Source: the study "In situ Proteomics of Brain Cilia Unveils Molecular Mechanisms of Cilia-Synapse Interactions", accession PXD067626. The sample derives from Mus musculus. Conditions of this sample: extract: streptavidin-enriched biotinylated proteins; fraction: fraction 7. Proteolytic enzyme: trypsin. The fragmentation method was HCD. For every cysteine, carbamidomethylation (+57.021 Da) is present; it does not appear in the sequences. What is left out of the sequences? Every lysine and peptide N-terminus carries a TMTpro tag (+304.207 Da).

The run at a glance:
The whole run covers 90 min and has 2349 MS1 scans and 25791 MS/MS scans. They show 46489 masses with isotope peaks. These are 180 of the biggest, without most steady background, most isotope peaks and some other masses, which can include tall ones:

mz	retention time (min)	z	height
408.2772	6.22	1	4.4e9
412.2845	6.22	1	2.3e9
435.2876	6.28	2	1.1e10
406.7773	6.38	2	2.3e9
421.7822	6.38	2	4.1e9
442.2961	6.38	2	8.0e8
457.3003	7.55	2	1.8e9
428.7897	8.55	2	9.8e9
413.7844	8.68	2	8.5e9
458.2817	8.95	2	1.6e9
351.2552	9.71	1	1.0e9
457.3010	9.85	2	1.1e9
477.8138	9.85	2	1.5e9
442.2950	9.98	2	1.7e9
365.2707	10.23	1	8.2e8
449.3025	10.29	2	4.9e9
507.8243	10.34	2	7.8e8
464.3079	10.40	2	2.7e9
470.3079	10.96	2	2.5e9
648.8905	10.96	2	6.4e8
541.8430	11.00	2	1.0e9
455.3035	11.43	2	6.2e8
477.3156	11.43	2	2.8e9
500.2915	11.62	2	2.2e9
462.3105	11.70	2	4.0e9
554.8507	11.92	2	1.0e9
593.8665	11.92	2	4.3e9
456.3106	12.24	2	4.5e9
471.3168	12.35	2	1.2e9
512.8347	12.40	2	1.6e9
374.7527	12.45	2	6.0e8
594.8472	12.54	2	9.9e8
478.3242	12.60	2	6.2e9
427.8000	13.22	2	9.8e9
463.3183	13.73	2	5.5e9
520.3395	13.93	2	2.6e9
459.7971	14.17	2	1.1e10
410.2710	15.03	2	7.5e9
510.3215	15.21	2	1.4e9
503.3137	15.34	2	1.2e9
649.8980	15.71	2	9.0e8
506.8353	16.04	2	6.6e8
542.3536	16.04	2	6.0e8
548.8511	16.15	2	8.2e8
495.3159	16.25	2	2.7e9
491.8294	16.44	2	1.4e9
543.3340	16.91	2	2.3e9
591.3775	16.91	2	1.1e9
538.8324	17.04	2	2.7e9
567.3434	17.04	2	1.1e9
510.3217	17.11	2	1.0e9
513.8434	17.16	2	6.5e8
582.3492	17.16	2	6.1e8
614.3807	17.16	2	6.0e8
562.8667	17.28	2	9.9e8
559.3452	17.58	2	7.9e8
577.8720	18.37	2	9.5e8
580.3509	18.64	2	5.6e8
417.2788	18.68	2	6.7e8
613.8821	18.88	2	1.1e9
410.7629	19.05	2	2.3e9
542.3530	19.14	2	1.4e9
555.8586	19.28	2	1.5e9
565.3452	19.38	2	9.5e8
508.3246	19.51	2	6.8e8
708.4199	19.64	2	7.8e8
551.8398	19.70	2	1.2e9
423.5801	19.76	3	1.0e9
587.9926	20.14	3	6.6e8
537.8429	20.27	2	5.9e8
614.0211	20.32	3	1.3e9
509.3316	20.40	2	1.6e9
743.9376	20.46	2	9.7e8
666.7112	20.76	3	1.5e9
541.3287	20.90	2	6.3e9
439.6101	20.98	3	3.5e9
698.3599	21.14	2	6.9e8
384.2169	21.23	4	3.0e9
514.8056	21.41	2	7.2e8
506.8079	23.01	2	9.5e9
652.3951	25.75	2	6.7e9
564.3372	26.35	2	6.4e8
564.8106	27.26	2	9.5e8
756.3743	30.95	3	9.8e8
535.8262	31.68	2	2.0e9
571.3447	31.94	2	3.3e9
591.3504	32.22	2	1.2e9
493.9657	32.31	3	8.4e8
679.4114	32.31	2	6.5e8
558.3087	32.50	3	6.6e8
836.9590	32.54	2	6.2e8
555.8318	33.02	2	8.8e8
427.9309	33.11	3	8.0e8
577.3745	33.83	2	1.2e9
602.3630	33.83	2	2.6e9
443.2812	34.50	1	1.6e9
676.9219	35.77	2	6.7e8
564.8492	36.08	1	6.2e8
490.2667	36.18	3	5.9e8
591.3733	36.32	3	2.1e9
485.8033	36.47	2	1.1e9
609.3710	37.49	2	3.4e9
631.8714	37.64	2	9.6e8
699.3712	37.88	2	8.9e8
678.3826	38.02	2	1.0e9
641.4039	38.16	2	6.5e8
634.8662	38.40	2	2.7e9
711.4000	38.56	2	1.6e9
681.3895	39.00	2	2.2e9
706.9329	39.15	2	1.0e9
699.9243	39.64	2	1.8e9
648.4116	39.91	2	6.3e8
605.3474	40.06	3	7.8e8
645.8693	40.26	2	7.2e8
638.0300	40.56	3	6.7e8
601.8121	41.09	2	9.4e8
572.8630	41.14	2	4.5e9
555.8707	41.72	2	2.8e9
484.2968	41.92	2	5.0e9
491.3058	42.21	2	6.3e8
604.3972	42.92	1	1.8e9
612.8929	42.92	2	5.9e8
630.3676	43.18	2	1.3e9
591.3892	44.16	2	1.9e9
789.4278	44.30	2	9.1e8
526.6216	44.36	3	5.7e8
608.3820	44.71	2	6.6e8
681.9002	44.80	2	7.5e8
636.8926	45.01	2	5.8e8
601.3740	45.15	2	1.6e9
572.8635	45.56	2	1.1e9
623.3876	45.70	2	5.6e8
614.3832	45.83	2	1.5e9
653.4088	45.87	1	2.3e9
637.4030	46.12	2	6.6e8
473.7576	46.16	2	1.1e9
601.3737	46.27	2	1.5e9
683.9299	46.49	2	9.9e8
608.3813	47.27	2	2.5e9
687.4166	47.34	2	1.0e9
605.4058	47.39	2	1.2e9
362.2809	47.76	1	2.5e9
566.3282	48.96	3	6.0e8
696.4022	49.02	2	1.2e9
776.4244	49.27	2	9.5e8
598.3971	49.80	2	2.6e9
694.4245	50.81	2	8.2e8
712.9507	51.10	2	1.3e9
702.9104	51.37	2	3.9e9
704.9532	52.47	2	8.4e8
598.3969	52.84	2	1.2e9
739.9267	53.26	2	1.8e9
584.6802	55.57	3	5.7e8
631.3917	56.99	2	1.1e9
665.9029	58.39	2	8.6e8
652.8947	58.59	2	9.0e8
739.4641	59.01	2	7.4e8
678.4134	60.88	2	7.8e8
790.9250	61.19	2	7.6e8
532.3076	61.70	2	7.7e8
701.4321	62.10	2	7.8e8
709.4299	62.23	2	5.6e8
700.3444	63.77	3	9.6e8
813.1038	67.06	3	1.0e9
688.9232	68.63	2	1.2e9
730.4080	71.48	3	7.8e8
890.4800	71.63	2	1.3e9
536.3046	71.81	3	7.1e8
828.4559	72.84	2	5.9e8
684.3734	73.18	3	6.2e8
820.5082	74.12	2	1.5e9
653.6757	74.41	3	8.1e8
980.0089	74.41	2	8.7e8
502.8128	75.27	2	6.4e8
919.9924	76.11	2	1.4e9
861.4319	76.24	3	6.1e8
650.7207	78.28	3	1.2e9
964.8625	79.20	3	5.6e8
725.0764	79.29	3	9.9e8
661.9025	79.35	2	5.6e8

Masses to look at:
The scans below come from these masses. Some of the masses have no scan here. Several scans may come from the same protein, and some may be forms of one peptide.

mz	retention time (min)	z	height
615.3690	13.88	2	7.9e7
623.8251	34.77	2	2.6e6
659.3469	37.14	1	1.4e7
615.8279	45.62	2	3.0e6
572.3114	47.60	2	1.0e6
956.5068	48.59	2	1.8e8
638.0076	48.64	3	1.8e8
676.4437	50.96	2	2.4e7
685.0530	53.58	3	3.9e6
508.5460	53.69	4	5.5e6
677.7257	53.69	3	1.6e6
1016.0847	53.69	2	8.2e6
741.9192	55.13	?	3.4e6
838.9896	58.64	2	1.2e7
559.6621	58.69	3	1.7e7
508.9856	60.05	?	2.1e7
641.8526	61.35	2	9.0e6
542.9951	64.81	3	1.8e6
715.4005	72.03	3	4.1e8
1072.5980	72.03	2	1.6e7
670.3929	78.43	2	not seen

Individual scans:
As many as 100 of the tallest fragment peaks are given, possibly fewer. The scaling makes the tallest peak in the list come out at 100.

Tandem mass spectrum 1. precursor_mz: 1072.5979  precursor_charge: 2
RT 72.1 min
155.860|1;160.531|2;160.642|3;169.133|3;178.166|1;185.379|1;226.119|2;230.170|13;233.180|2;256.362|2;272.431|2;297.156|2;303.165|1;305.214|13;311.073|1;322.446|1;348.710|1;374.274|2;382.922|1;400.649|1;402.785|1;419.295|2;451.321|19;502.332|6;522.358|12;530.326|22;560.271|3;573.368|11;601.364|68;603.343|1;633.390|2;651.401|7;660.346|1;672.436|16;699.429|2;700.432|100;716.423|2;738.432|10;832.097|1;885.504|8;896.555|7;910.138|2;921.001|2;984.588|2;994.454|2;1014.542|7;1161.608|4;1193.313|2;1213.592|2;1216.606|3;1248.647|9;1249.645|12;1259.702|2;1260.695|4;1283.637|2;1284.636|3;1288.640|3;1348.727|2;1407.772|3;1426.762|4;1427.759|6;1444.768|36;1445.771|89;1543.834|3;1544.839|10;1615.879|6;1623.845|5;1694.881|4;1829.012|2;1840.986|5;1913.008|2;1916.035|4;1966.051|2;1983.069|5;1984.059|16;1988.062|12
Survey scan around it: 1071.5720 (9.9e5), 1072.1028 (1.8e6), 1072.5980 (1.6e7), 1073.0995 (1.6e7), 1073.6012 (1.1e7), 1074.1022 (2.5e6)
Best candidate: PQAVPVSFEFSEAK - confident
Protein: Microtubule-associated protein 1B (Map1b, P14873)
Fragment matches: intact tag 305.214 | a1 374.274 | y1 451.321 | a2 502.332 | y2 522.358 | b2 530.326 | int(PVSFE) 560.271 | a3 573.368 | b3 601.364 | y3-18 633.390 | y3 651.401 | a4 672.436 | b4 700.432 | y4 738.432 | y5 885.504 | b6 896.555 | y6 1014.542 | y7 1161.608 | y8 1248.647 | y8 13C 1249.645 | b9 1259.702 | y10-18 1426.762 | y10-18 13C 1427.759 | y10 1444.768 | y11 1543.834

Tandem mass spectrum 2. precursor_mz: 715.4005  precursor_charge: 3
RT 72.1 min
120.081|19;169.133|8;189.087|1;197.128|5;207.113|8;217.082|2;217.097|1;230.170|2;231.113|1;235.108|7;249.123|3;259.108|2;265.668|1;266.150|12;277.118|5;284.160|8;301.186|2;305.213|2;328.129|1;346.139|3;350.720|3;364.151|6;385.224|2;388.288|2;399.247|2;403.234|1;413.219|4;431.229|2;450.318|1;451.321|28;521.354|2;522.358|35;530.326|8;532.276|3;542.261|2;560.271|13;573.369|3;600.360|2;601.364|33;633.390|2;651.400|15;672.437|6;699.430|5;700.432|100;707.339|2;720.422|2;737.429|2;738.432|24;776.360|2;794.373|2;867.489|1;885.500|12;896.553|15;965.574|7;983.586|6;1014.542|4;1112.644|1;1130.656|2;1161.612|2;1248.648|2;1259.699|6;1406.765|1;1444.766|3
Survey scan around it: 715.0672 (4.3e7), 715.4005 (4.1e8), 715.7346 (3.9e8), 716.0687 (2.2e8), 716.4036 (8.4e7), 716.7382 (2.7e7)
The same neutral mass as scan 1, in a different charge state and at about the same time. Recurring here: scan 1's y2, y3, y4, y5, y6, y7, y8 and y10.
Best candidate: PQAVPVSFEFSEAK - confident
Protein: Microtubule-associated protein 1B (Map1b, P14873)
Fragment matches: imm F 120.081 | int(VP-28) 169.133 | int(SE-28) 189.087 | int(VP) 197.128 | int(SF-28) 207.113 | int(SE) 217.082 | int(SF-18) 217.097 | int(SF) 235.108 | int(FE-28) 249.123 | int(FE-18) 259.108 | int(PVS-18) 266.150 | int(FE) 277.118 | int(PVS) 284.160 | intact tag 305.213 | int(SFE-18) 346.139 | int(SFE) 364.151 | int(PVSF) 431.229 | y1 451.321 | y2 522.358 | b2 530.326 | int(PVSFE) 560.271 | a3 573.369 | b3 601.364 | y3-18 633.390 | y3 651.400 | a4 672.437 | b4 700.432 | int(PVSFEF) 707.339 | y4-18 720.422 | y4 738.432 | y5-18 867.489 | y5 885.500 | b6 896.553 | b7-18 965.574 | b7 983.586 | y6 1014.542 | b8-18 1112.644 | b8 1130.656 | y7 1161.612 | y8 1248.648 | b9 1259.699 | b10 1406.765 | y10 1444.766

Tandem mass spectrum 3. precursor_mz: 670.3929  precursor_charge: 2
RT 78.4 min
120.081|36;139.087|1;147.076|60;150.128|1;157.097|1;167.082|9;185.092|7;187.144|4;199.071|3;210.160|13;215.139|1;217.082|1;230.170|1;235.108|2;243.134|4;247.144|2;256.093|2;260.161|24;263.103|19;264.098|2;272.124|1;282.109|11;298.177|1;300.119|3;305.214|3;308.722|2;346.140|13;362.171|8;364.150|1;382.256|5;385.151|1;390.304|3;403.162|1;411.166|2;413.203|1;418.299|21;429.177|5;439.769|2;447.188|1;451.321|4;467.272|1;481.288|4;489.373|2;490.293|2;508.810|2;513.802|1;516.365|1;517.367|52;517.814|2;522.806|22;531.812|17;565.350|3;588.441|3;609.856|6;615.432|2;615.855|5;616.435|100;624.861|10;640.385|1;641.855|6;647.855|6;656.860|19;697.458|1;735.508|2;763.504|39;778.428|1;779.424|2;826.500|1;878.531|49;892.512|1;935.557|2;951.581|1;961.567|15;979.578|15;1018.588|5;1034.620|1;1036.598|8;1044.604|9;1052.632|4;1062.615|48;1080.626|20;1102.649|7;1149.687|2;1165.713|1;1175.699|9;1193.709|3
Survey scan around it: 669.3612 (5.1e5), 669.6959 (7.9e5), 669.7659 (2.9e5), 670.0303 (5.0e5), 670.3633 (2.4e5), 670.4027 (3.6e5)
Best candidate: LVVFDTTLQ - confident
Protein: 5'-AMP-activated protein kinase subunit gamma-2 (Prkag2, Q91WG5)
Fragment matches: imm F 120.081 | y1 147.076 | int(TL-28) 187.144 | int(DT-18) 199.071 | int(TL) 215.139 | int(DT) 217.082 | int(FD-28) 235.108 | y2-17 243.134 | int(VF) 247.144 | y2 260.161 | int(FD) 263.103 | intact tag 305.214 | int(FDT-18) 346.140 | int(VFD) 362.171 | int(FDT) 364.150 | a1 390.304 | b1 418.299 | a2 489.373 | b2 517.367 | a3 588.441 | b3 616.435 | a4 735.508 | b4 763.504 | b5 878.531 | a6 951.581 | b6-18 961.567 | b6 979.578 | a7 1052.632 | b7-18 1062.615 | b7 1080.626 | a8 1165.713 | b8-18 1175.699 | b8 1193.709

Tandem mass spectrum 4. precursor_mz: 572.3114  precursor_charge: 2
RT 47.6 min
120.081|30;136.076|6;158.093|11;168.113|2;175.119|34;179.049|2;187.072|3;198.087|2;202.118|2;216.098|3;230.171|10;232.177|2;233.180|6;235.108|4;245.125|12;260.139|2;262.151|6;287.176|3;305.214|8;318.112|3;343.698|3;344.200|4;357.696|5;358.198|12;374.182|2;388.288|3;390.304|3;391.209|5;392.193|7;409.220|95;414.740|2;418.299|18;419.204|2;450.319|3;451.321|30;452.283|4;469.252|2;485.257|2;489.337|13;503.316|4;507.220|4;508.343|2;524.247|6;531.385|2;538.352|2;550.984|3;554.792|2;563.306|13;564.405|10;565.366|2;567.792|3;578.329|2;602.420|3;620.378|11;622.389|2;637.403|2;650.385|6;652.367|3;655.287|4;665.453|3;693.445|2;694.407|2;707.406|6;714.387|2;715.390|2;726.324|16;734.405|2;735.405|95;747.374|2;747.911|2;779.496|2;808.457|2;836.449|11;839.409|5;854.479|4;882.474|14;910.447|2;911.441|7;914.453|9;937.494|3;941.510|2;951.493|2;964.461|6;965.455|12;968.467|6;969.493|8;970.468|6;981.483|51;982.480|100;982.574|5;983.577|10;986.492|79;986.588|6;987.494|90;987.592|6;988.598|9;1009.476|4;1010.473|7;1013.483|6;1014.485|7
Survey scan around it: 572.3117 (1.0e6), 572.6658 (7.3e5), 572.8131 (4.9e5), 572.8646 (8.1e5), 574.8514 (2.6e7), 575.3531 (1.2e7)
Best candidate: LAMDFSR - confident
Protein: Microtubule-associated protein 1B (Map1b, P14873)
Fragment matches: imm F 120.081 | y1-17 158.093 | y1 175.119 | y2-17 245.125 | y2 262.151 | intact tag 305.214 | int(AMD) 318.112 | a1 390.304 | y3-18 391.209 | y3-17 392.193 | y3 409.220 | b1 418.299 | b2 489.337 | y4-17 507.220 | y4 524.247 | precursor-18^2+ 563.306 | b3 620.378 | y5 655.287 | a4 707.406 | y6 726.324 | b4 735.405 | a5 854.479 | b5 882.474 | b6-18 951.493

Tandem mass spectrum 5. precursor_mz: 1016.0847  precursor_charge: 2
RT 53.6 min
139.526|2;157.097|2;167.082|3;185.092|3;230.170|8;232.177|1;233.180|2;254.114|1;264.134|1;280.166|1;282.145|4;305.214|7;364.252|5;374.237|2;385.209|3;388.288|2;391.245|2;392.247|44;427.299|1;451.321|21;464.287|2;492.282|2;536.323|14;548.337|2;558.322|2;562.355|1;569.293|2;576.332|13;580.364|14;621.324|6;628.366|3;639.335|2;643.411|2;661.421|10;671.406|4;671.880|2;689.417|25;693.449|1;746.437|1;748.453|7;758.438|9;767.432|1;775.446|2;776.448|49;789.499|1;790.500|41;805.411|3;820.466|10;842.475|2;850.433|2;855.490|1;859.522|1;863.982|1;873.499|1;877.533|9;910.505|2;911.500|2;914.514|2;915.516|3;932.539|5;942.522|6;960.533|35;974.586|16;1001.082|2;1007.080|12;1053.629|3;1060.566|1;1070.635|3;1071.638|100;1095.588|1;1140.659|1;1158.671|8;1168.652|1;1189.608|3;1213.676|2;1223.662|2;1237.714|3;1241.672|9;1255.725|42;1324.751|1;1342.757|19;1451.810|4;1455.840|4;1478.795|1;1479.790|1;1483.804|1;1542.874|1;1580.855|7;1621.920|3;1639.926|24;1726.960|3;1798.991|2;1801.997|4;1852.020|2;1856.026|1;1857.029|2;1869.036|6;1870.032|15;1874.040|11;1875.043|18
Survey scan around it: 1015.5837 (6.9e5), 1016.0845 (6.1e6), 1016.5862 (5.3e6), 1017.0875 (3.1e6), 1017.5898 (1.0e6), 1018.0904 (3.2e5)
Best candidate: SPSLSPSPPSPIEK - confident
Protein: Microtubule-associated protein 1B (Map1b, P14873)
Fragment matches: int(PS-28) 157.097 | int(PS-18) 167.082 | int(PS) 185.092 | int(PSP-18) 264.134 | int(PSP) 282.145 | intact tag 305.214 | a1 364.252 | int(PSLS) 385.209 | b1 392.247 | y1 451.321 | int(PPSPI) 492.282 | y7^2+ 536.323 | a3 548.337 | b3-18 558.322 | y2-18 562.355 | int(PSLSPS) 569.293 | b3 576.332 | y2 580.364 | int(PPSPIE) 621.324 | y9^2+ 628.366 | a4 661.421 | b4-18 671.406 | y10^2+ 671.880 | b4 689.417 | y3 693.449 | a5 748.453 | b5-18 758.438 | b5 776.448 | y4 790.500 | y13^2+ 820.466 | b6-18 855.490 | y5-18 859.522 | b6 873.499 | y5 877.533 | a7 932.539 | b7-18 942.522 | b7 960.533 | y6 974.586 | precursor-18^2+ 1007.080 | y7-18 1053.629 | y7 1071.638 | y8-18 1140.659 | y8 1158.671 | a10 1213.676 | b10-18 1223.662 | y9-18 1237.714 | b10 1241.672 | y9 1255.725 | y10-18 1324.751 | y10 1342.757 | b12 1451.810 | y11 1455.840 | y12 1542.874 | b13 1580.855 | y13-18 1621.920 | y13 1639.926

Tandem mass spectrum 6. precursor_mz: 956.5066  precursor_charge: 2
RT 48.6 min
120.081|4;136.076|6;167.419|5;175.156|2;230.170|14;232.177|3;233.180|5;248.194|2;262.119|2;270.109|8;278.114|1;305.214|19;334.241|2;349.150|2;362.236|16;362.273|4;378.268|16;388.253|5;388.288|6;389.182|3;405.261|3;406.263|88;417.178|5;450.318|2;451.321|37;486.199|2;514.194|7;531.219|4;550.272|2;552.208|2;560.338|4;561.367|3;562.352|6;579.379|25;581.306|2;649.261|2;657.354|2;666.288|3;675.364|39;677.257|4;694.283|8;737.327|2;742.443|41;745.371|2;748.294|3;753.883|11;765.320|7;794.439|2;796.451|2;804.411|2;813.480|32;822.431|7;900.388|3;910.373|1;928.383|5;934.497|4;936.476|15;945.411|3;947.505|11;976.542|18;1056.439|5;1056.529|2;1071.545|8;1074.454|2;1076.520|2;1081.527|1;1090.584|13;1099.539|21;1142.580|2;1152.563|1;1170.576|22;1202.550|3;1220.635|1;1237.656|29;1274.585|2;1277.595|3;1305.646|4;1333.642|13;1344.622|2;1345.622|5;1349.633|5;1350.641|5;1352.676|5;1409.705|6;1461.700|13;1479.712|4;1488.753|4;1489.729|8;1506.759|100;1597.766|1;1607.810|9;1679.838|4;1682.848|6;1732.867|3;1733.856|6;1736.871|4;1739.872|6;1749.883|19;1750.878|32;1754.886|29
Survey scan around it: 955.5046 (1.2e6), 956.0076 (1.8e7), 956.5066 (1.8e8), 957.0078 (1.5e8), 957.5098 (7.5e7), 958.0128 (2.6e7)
Best candidate: TPGDFNYAYQK - confident
Protein: Microtubule-associated protein 1B (Map1b, P14873)
Fragment matches: imm F 120.081 | imm Y 136.076 | int(FN) 262.119 | int(PGD) 270.109 | int(NY) 278.114 | intact tag 305.214 | int(NYA) 349.150 | a1 378.268 | b1 406.263 | int(PGDF) 417.178 | y1 451.321 | int(PGDFN) 531.219 | b3 560.338 | y2-18 561.367 | y2-17 562.352 | y2 579.379 | b4-18 657.354 | b4 675.364 | int(PGDFNY) 694.283 | y3 742.443 | y10-17^2+ 745.371 | y10^2+ 753.883 | a5 794.439 | y4-17 796.451 | y4 813.480 | b5 822.431 | b6 936.476 | precursor-18^2+ 947.505 | y5 976.542 | a7 1071.545 | b7-18 1081.527 | y6 1090.584 | b7 1099.539 | a8 1142.580 | b8-18 1152.563 | b8 1170.576 | y7-17 1220.635 | y7 1237.656 | a9 1305.646 | b9 1333.642 | y8 1352.676 | y9 1409.705 | b10 1461.700 | y10-18 1488.753 | y10-17 1489.729 | y10 1506.759

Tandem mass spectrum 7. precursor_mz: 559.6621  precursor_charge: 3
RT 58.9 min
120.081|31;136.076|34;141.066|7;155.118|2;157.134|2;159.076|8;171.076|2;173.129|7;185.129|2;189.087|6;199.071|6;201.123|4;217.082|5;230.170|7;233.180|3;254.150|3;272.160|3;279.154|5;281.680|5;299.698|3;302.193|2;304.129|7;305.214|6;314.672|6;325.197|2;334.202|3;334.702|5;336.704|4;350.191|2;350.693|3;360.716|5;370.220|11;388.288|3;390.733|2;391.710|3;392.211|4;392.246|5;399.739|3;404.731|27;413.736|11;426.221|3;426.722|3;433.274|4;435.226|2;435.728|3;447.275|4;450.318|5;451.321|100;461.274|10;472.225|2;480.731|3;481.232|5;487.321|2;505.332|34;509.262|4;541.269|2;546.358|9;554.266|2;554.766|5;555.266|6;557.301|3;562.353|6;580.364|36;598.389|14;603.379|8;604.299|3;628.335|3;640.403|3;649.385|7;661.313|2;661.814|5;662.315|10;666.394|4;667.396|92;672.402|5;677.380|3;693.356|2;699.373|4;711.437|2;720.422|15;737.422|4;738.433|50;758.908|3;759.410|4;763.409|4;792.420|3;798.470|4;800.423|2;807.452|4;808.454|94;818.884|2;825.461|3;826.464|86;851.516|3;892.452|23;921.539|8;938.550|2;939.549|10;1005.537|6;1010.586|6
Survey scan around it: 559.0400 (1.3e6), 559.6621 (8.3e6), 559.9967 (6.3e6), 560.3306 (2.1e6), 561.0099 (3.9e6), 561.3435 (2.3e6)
Best candidate: SLYASLASEK - confident
Protein: Microtubule-associated protein 1B (Map1b, P14873)
Fragment matches: imm Y 136.076 | int(AS-18) 141.066 | int(LA-28) 157.134 | int(AS) 159.076 | int(SL-28) 173.129 | int(LA) 185.129 | int(SE-28) 189.087 | int(SE-18) 199.071 | int(SL) 201.123 | int(SE) 217.082 | int(ASL-18) 254.150 | int(ASL) 272.160 | y2-18^2+ 281.680 | intact tag 305.214 | y3-18^2+ 325.197 | y3^2+ 334.202 | y4-18^2+ 360.716 | b1 392.246 | int(LYAS) 435.226 | y1 451.321 | b2-18 487.321 | b2 505.332 | y2-18 562.353 | y2 580.364 | a3 640.403 | y3-18 649.385 | y3 667.396 | y4-18 720.422 | y4 738.433 | a5 798.470 | b5-18 808.454 | b5 826.464 | y5 851.516 | b6-18 921.539 | y6 938.550 | b6 939.549 | b7 1010.586

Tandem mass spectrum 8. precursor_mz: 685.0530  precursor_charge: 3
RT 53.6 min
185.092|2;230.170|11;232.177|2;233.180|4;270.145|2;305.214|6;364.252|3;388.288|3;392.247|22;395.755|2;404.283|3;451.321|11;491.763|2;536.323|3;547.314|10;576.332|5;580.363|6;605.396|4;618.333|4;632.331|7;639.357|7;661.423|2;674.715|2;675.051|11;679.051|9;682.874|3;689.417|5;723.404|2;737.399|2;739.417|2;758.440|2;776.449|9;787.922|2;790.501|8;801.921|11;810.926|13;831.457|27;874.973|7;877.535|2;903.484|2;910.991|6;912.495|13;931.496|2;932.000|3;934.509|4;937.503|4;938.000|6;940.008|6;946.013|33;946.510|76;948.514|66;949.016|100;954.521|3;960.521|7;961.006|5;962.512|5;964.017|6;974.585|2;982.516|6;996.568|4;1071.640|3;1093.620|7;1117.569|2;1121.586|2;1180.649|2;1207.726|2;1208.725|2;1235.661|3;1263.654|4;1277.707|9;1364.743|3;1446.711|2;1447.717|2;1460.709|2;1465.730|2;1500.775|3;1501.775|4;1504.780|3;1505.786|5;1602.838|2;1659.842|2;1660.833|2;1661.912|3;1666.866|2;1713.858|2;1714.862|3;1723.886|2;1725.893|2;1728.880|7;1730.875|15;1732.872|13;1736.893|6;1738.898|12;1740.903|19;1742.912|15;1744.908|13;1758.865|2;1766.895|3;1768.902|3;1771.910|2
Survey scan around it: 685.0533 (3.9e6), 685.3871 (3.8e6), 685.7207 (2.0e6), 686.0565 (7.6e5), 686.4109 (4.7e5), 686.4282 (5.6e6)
Best candidate: unassigned

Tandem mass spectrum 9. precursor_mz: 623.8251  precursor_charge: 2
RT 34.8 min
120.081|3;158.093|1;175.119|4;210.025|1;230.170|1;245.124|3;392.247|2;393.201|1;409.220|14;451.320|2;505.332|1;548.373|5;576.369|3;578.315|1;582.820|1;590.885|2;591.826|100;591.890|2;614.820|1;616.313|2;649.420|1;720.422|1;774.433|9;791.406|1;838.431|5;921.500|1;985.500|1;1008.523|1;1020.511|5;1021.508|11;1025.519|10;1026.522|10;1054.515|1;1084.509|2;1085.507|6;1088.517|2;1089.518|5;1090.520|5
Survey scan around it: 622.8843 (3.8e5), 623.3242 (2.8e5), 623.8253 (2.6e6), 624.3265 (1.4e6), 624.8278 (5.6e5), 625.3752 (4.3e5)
Compared with scan 4, this peptide measures about 103.03 Da heavier. Shared peaks include scan 4's y1 and y3. Shifted by that mass: that scan's b4 to 838.431 (b5 here), b5 to 985.500 (b6 here).
Best candidate: SLAM[+15.9949]DFSR - confident
Protein: Microtubule-associated protein 1B (Map1b, P14873)
Fragment matches: imm F 120.081 | y1-17 158.093 | y1 175.119 | y2-17 245.124 | b1 392.247 | y3 409.220 | b2 505.332 | a3 548.373 | b3 576.369 | precursor-64^2+ 591.826 | precursor-18^2+ 614.820 | b5-64 774.433 | y7-64 791.406 | b5 838.431 | b6-64 921.500 | b6 985.500 | b7-18 1054.515

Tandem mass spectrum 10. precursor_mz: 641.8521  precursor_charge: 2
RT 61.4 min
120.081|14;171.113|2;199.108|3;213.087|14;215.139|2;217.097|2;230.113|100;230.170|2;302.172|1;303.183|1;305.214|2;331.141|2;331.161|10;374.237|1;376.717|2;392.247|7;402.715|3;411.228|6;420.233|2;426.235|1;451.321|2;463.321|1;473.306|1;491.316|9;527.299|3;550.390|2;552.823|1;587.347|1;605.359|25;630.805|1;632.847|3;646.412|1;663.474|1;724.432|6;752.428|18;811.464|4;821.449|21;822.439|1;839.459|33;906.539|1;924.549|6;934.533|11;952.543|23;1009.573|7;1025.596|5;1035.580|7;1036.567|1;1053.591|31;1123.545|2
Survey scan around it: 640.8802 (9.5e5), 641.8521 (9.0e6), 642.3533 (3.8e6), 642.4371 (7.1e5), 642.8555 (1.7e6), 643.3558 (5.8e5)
Best candidate: SVNFSLTPN - confident
Protein: Microtubule-associated protein 1B (Map1b, P14873)
Fragment matches: imm F 120.081 | int(TP-28) 171.113 | int(TP) 199.108 | y2-17 213.087 | int(LT) 215.139 | y2 230.113 | int(SLT) 302.172 | intact tag 305.214 | y3 331.161 | b1 392.247 | y4-18 426.235 | a2 463.321 | b2-18 473.306 | b2 491.316 | b3-18 587.347 | b3 605.359 | precursor-18^2+ 632.847 | a4 724.432 | b4 752.428 | a5 811.464 | b5-18 821.449 | b5-17 822.439 | b5 839.459 | a6 924.549 | b6-18 934.533 | b6 952.543 | a7 1025.596 | b7-18 1035.580 | b7-17 1036.567 | b7 1053.591

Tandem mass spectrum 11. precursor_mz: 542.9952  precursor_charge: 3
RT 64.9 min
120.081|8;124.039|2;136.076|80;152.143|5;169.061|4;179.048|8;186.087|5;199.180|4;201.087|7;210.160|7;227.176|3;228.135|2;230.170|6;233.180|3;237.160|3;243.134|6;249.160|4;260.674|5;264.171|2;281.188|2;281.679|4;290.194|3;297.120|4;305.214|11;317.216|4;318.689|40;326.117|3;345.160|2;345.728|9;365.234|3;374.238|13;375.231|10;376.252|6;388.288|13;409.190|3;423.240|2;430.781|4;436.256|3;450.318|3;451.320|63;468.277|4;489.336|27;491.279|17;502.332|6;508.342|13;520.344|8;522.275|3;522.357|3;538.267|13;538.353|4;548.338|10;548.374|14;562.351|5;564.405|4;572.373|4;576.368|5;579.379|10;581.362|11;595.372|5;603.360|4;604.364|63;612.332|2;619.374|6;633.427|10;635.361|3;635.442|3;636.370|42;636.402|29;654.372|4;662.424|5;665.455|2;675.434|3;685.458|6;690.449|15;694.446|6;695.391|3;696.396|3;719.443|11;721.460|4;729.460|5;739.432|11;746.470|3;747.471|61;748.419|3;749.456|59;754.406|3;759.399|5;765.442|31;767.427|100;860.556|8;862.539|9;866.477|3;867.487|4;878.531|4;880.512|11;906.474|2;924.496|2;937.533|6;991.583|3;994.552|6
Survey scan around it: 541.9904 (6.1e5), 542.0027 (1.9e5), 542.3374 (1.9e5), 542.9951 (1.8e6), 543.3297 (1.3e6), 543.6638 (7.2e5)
Best candidate: AIM[+15.9949]LLEGQK - confident
Protein: Epimerase family protein SDR39U1 (Sdr39u1, Q5M8N4)
Fragment matches: y2-17^2+ 281.679 | y2^2+ 290.194 | intact tag 305.214 | b1 376.252 | y1 451.320 | b2 489.336 | y2-17 562.351 | b3-64 572.373 | y2 579.379 | y3-17 619.374 | b3 636.370 | y3 636.402 | b4-64 685.458 | a4 721.460 | y4-17 748.419 | b4 749.456 | y4 765.442 | b5 862.539 | y5 878.531 | b6 991.583

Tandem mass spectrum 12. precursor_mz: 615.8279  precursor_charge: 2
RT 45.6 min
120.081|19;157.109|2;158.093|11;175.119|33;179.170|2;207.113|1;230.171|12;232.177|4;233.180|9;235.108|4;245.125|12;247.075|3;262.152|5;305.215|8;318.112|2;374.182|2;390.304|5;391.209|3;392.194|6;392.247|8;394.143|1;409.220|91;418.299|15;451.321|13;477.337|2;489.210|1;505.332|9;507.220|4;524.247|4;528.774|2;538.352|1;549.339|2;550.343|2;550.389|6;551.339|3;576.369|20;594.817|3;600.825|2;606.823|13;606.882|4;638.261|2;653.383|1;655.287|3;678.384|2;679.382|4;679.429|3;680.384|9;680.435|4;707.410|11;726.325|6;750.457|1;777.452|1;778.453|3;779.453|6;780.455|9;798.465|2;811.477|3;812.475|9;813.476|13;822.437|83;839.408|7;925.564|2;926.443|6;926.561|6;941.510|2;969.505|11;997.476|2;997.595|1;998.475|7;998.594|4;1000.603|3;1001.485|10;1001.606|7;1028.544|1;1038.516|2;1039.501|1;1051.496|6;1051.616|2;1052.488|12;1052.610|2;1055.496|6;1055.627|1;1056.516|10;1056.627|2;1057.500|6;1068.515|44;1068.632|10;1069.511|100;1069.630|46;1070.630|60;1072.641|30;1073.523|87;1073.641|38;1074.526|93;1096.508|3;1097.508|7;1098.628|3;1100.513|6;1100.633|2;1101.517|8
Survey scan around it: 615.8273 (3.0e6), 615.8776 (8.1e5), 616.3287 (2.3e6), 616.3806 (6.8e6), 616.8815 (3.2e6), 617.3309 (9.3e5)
Relative to scan 9, the neutral mass is about 15.99 Da lighter. The peaks in common include scan 9's b1, b2, b3, y1 and y3. Shifted by that mass: that scan's b5 to 822.437, b6 to 969.505.
Best candidate: SLAMDFSR - confident
Protein: Microtubule-associated protein 1B (Map1b, P14873)
Fragment matches: imm F 120.081 | y1-18 157.109 | y1-17 158.093 | y1 175.119 | y2-17 245.125 | y2 262.152 | intact tag 305.215 | int(AMD) 318.112 | y3-18 391.209 | y3-17 392.194 | b1 392.247 | int(MDF) 394.143 | y3 409.220 | a2 477.337 | b2 505.332 | y4-17 507.220 | y4 524.247 | b3 576.369 | precursor-18^2+ 606.823 | y5-17 638.261 | y5 655.287 | b4 707.410 | y6 726.325 | b5 822.437 | y7 839.408 | a6 941.510 | b6 969.505

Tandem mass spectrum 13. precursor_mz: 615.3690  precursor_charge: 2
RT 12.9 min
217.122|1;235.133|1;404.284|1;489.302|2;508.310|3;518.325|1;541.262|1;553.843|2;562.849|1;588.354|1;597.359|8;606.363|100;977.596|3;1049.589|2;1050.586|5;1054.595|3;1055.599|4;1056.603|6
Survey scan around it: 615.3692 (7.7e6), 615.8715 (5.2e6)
Best candidate: unknown

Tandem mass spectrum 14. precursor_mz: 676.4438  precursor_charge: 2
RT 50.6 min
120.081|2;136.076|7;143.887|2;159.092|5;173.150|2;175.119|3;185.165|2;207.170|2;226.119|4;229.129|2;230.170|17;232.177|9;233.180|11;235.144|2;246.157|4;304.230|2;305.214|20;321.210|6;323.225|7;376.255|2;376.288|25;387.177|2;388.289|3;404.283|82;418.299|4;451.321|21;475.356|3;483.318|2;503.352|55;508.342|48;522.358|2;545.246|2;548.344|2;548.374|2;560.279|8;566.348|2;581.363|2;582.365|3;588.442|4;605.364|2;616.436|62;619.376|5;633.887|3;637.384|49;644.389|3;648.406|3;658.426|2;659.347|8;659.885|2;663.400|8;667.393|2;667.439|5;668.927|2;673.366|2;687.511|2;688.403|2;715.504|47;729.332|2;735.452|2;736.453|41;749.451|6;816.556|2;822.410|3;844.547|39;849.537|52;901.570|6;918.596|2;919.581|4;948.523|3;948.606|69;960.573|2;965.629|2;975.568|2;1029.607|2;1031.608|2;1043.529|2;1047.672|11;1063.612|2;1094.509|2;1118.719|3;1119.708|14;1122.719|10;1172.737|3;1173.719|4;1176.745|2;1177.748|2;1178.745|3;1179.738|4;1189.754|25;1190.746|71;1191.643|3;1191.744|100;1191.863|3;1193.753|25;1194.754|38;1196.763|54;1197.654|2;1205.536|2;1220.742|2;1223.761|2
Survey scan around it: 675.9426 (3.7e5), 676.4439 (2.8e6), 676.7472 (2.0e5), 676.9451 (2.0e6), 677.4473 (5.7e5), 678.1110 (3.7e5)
Best candidate: VVLVEGK - confident
Protein: E3 ubiquitin-protein ligase UBR1 (Ubr1, O70481)
Fragment matches: intact tag 305.214 | a1 376.288 | b1 404.283 | y1 451.321 | a2 475.356 | b2 503.352 | y2 508.342 | a3 588.442 | b3 616.436 | y3-18 619.376 | y3 637.384 | precursor-18^2+ 667.439 | a4 687.511 | b4 715.504 | y4 736.453 | a5 816.556 | b5 844.547 | y5 849.537 | b6 901.570 | y6 948.606

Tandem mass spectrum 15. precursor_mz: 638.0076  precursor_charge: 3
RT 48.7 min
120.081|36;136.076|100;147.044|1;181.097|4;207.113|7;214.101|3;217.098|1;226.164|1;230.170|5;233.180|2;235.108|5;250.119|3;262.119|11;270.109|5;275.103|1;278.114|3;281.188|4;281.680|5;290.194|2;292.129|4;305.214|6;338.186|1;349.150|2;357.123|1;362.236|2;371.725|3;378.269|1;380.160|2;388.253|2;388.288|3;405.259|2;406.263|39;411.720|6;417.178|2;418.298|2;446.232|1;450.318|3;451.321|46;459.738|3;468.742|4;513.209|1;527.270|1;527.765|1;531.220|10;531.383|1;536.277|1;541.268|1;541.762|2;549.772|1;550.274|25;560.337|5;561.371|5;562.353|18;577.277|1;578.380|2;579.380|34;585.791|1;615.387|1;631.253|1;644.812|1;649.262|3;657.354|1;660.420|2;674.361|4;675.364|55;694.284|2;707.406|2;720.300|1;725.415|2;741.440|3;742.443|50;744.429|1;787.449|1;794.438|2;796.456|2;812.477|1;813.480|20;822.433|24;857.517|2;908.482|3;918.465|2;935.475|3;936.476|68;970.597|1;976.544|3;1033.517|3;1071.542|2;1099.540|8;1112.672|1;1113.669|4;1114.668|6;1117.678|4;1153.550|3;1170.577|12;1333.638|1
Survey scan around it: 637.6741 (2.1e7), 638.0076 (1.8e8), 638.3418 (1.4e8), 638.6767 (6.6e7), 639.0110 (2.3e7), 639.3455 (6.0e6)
The same neutral mass as scan 6, in a different charge state and at about the same time. Recurring here: that scan's b7, b8, b9, y1, y2, y3, y4 and y5.
Best candidate: TPGDFNYAYQK - confident
Protein: Microtubule-associated protein 1B (Map1b, P14873)
Fragment matches: imm F 120.081 | imm Y 136.076 | int(YA-28) 207.113 | y1^2+ 226.164 | int(YA) 235.108 | int(NY-28) 250.119 | int(FN) 262.119 | int(PGD) 270.109 | int(NY) 278.114 | y2-17^2+ 281.680 | y2^2+ 290.194 | int(YQ) 292.129 | intact tag 305.214 | int(NYA) 349.150 | y3^2+ 371.725 | a1 378.269 | b1 406.263 | int(PGDF) 417.178 | y1 451.321 | int(PGDFN) 531.220 | b3 560.337 | y2-18 561.371 | y2-17 562.353 | y2 579.380 | b4-18 657.354 | b4 675.364 | int(PGDFNY) 694.284 | y3-17 725.415 | y3 742.443 | a5 794.438 | y4-17 796.456 | y4 813.480 | b5 822.433 | a6 908.482 | b6-18 918.465 | b6 936.476 | y5 976.544 | a7 1071.542 | b7 1099.540 | b8-17 1153.550 | b8 1170.577 | b9 1333.638

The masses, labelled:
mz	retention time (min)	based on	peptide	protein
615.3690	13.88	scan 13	unassigned	-
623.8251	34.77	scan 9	SLAM[+15.9949]DFSR	Map1b
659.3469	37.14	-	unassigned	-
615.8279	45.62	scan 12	SLAMDFSR	Map1b
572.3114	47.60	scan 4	LAMDFSR	Map1b
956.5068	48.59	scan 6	TPGDFNYAYQK	Map1b
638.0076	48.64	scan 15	TPGDFNYAYQK	Map1b
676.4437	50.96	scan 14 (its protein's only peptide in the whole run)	VVLVEGK	Ubr1 (rests on one peptide)
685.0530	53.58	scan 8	unassigned	-
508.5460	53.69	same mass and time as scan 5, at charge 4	SPSLSPSPPSPIEK	Map1b
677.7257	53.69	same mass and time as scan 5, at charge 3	SPSLSPSPPSPIEK	Map1b
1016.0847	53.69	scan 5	SPSLSPSPPSPIEK	Map1b
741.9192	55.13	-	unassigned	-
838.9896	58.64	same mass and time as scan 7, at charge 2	SLYASLASEK	Map1b
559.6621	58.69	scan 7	SLYASLASEK	Map1b
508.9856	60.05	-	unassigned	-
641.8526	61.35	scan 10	SVNFSLTPN	Map1b
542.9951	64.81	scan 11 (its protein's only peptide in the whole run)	AIM[+15.9949]LLEGQK	Sdr39u1 (rests on one peptide)
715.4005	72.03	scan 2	PQAVPVSFEFSEAK	Map1b
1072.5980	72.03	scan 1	PQAVPVSFEFSEAK	Map1b
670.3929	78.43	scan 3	LVVFDTTLQ	Prkag2

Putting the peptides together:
- Scans 1, 2, 4, 5, 6, 7, 9, 10, 12 and 15: 7 peptides of Microtubule-associated protein 1B (Map1b, P14873). These scans cover residues 1251-1264, 1271-1279, 1351-1364, 1653-1660, 1756-1765 and 1860-1870 of its 2464 residues.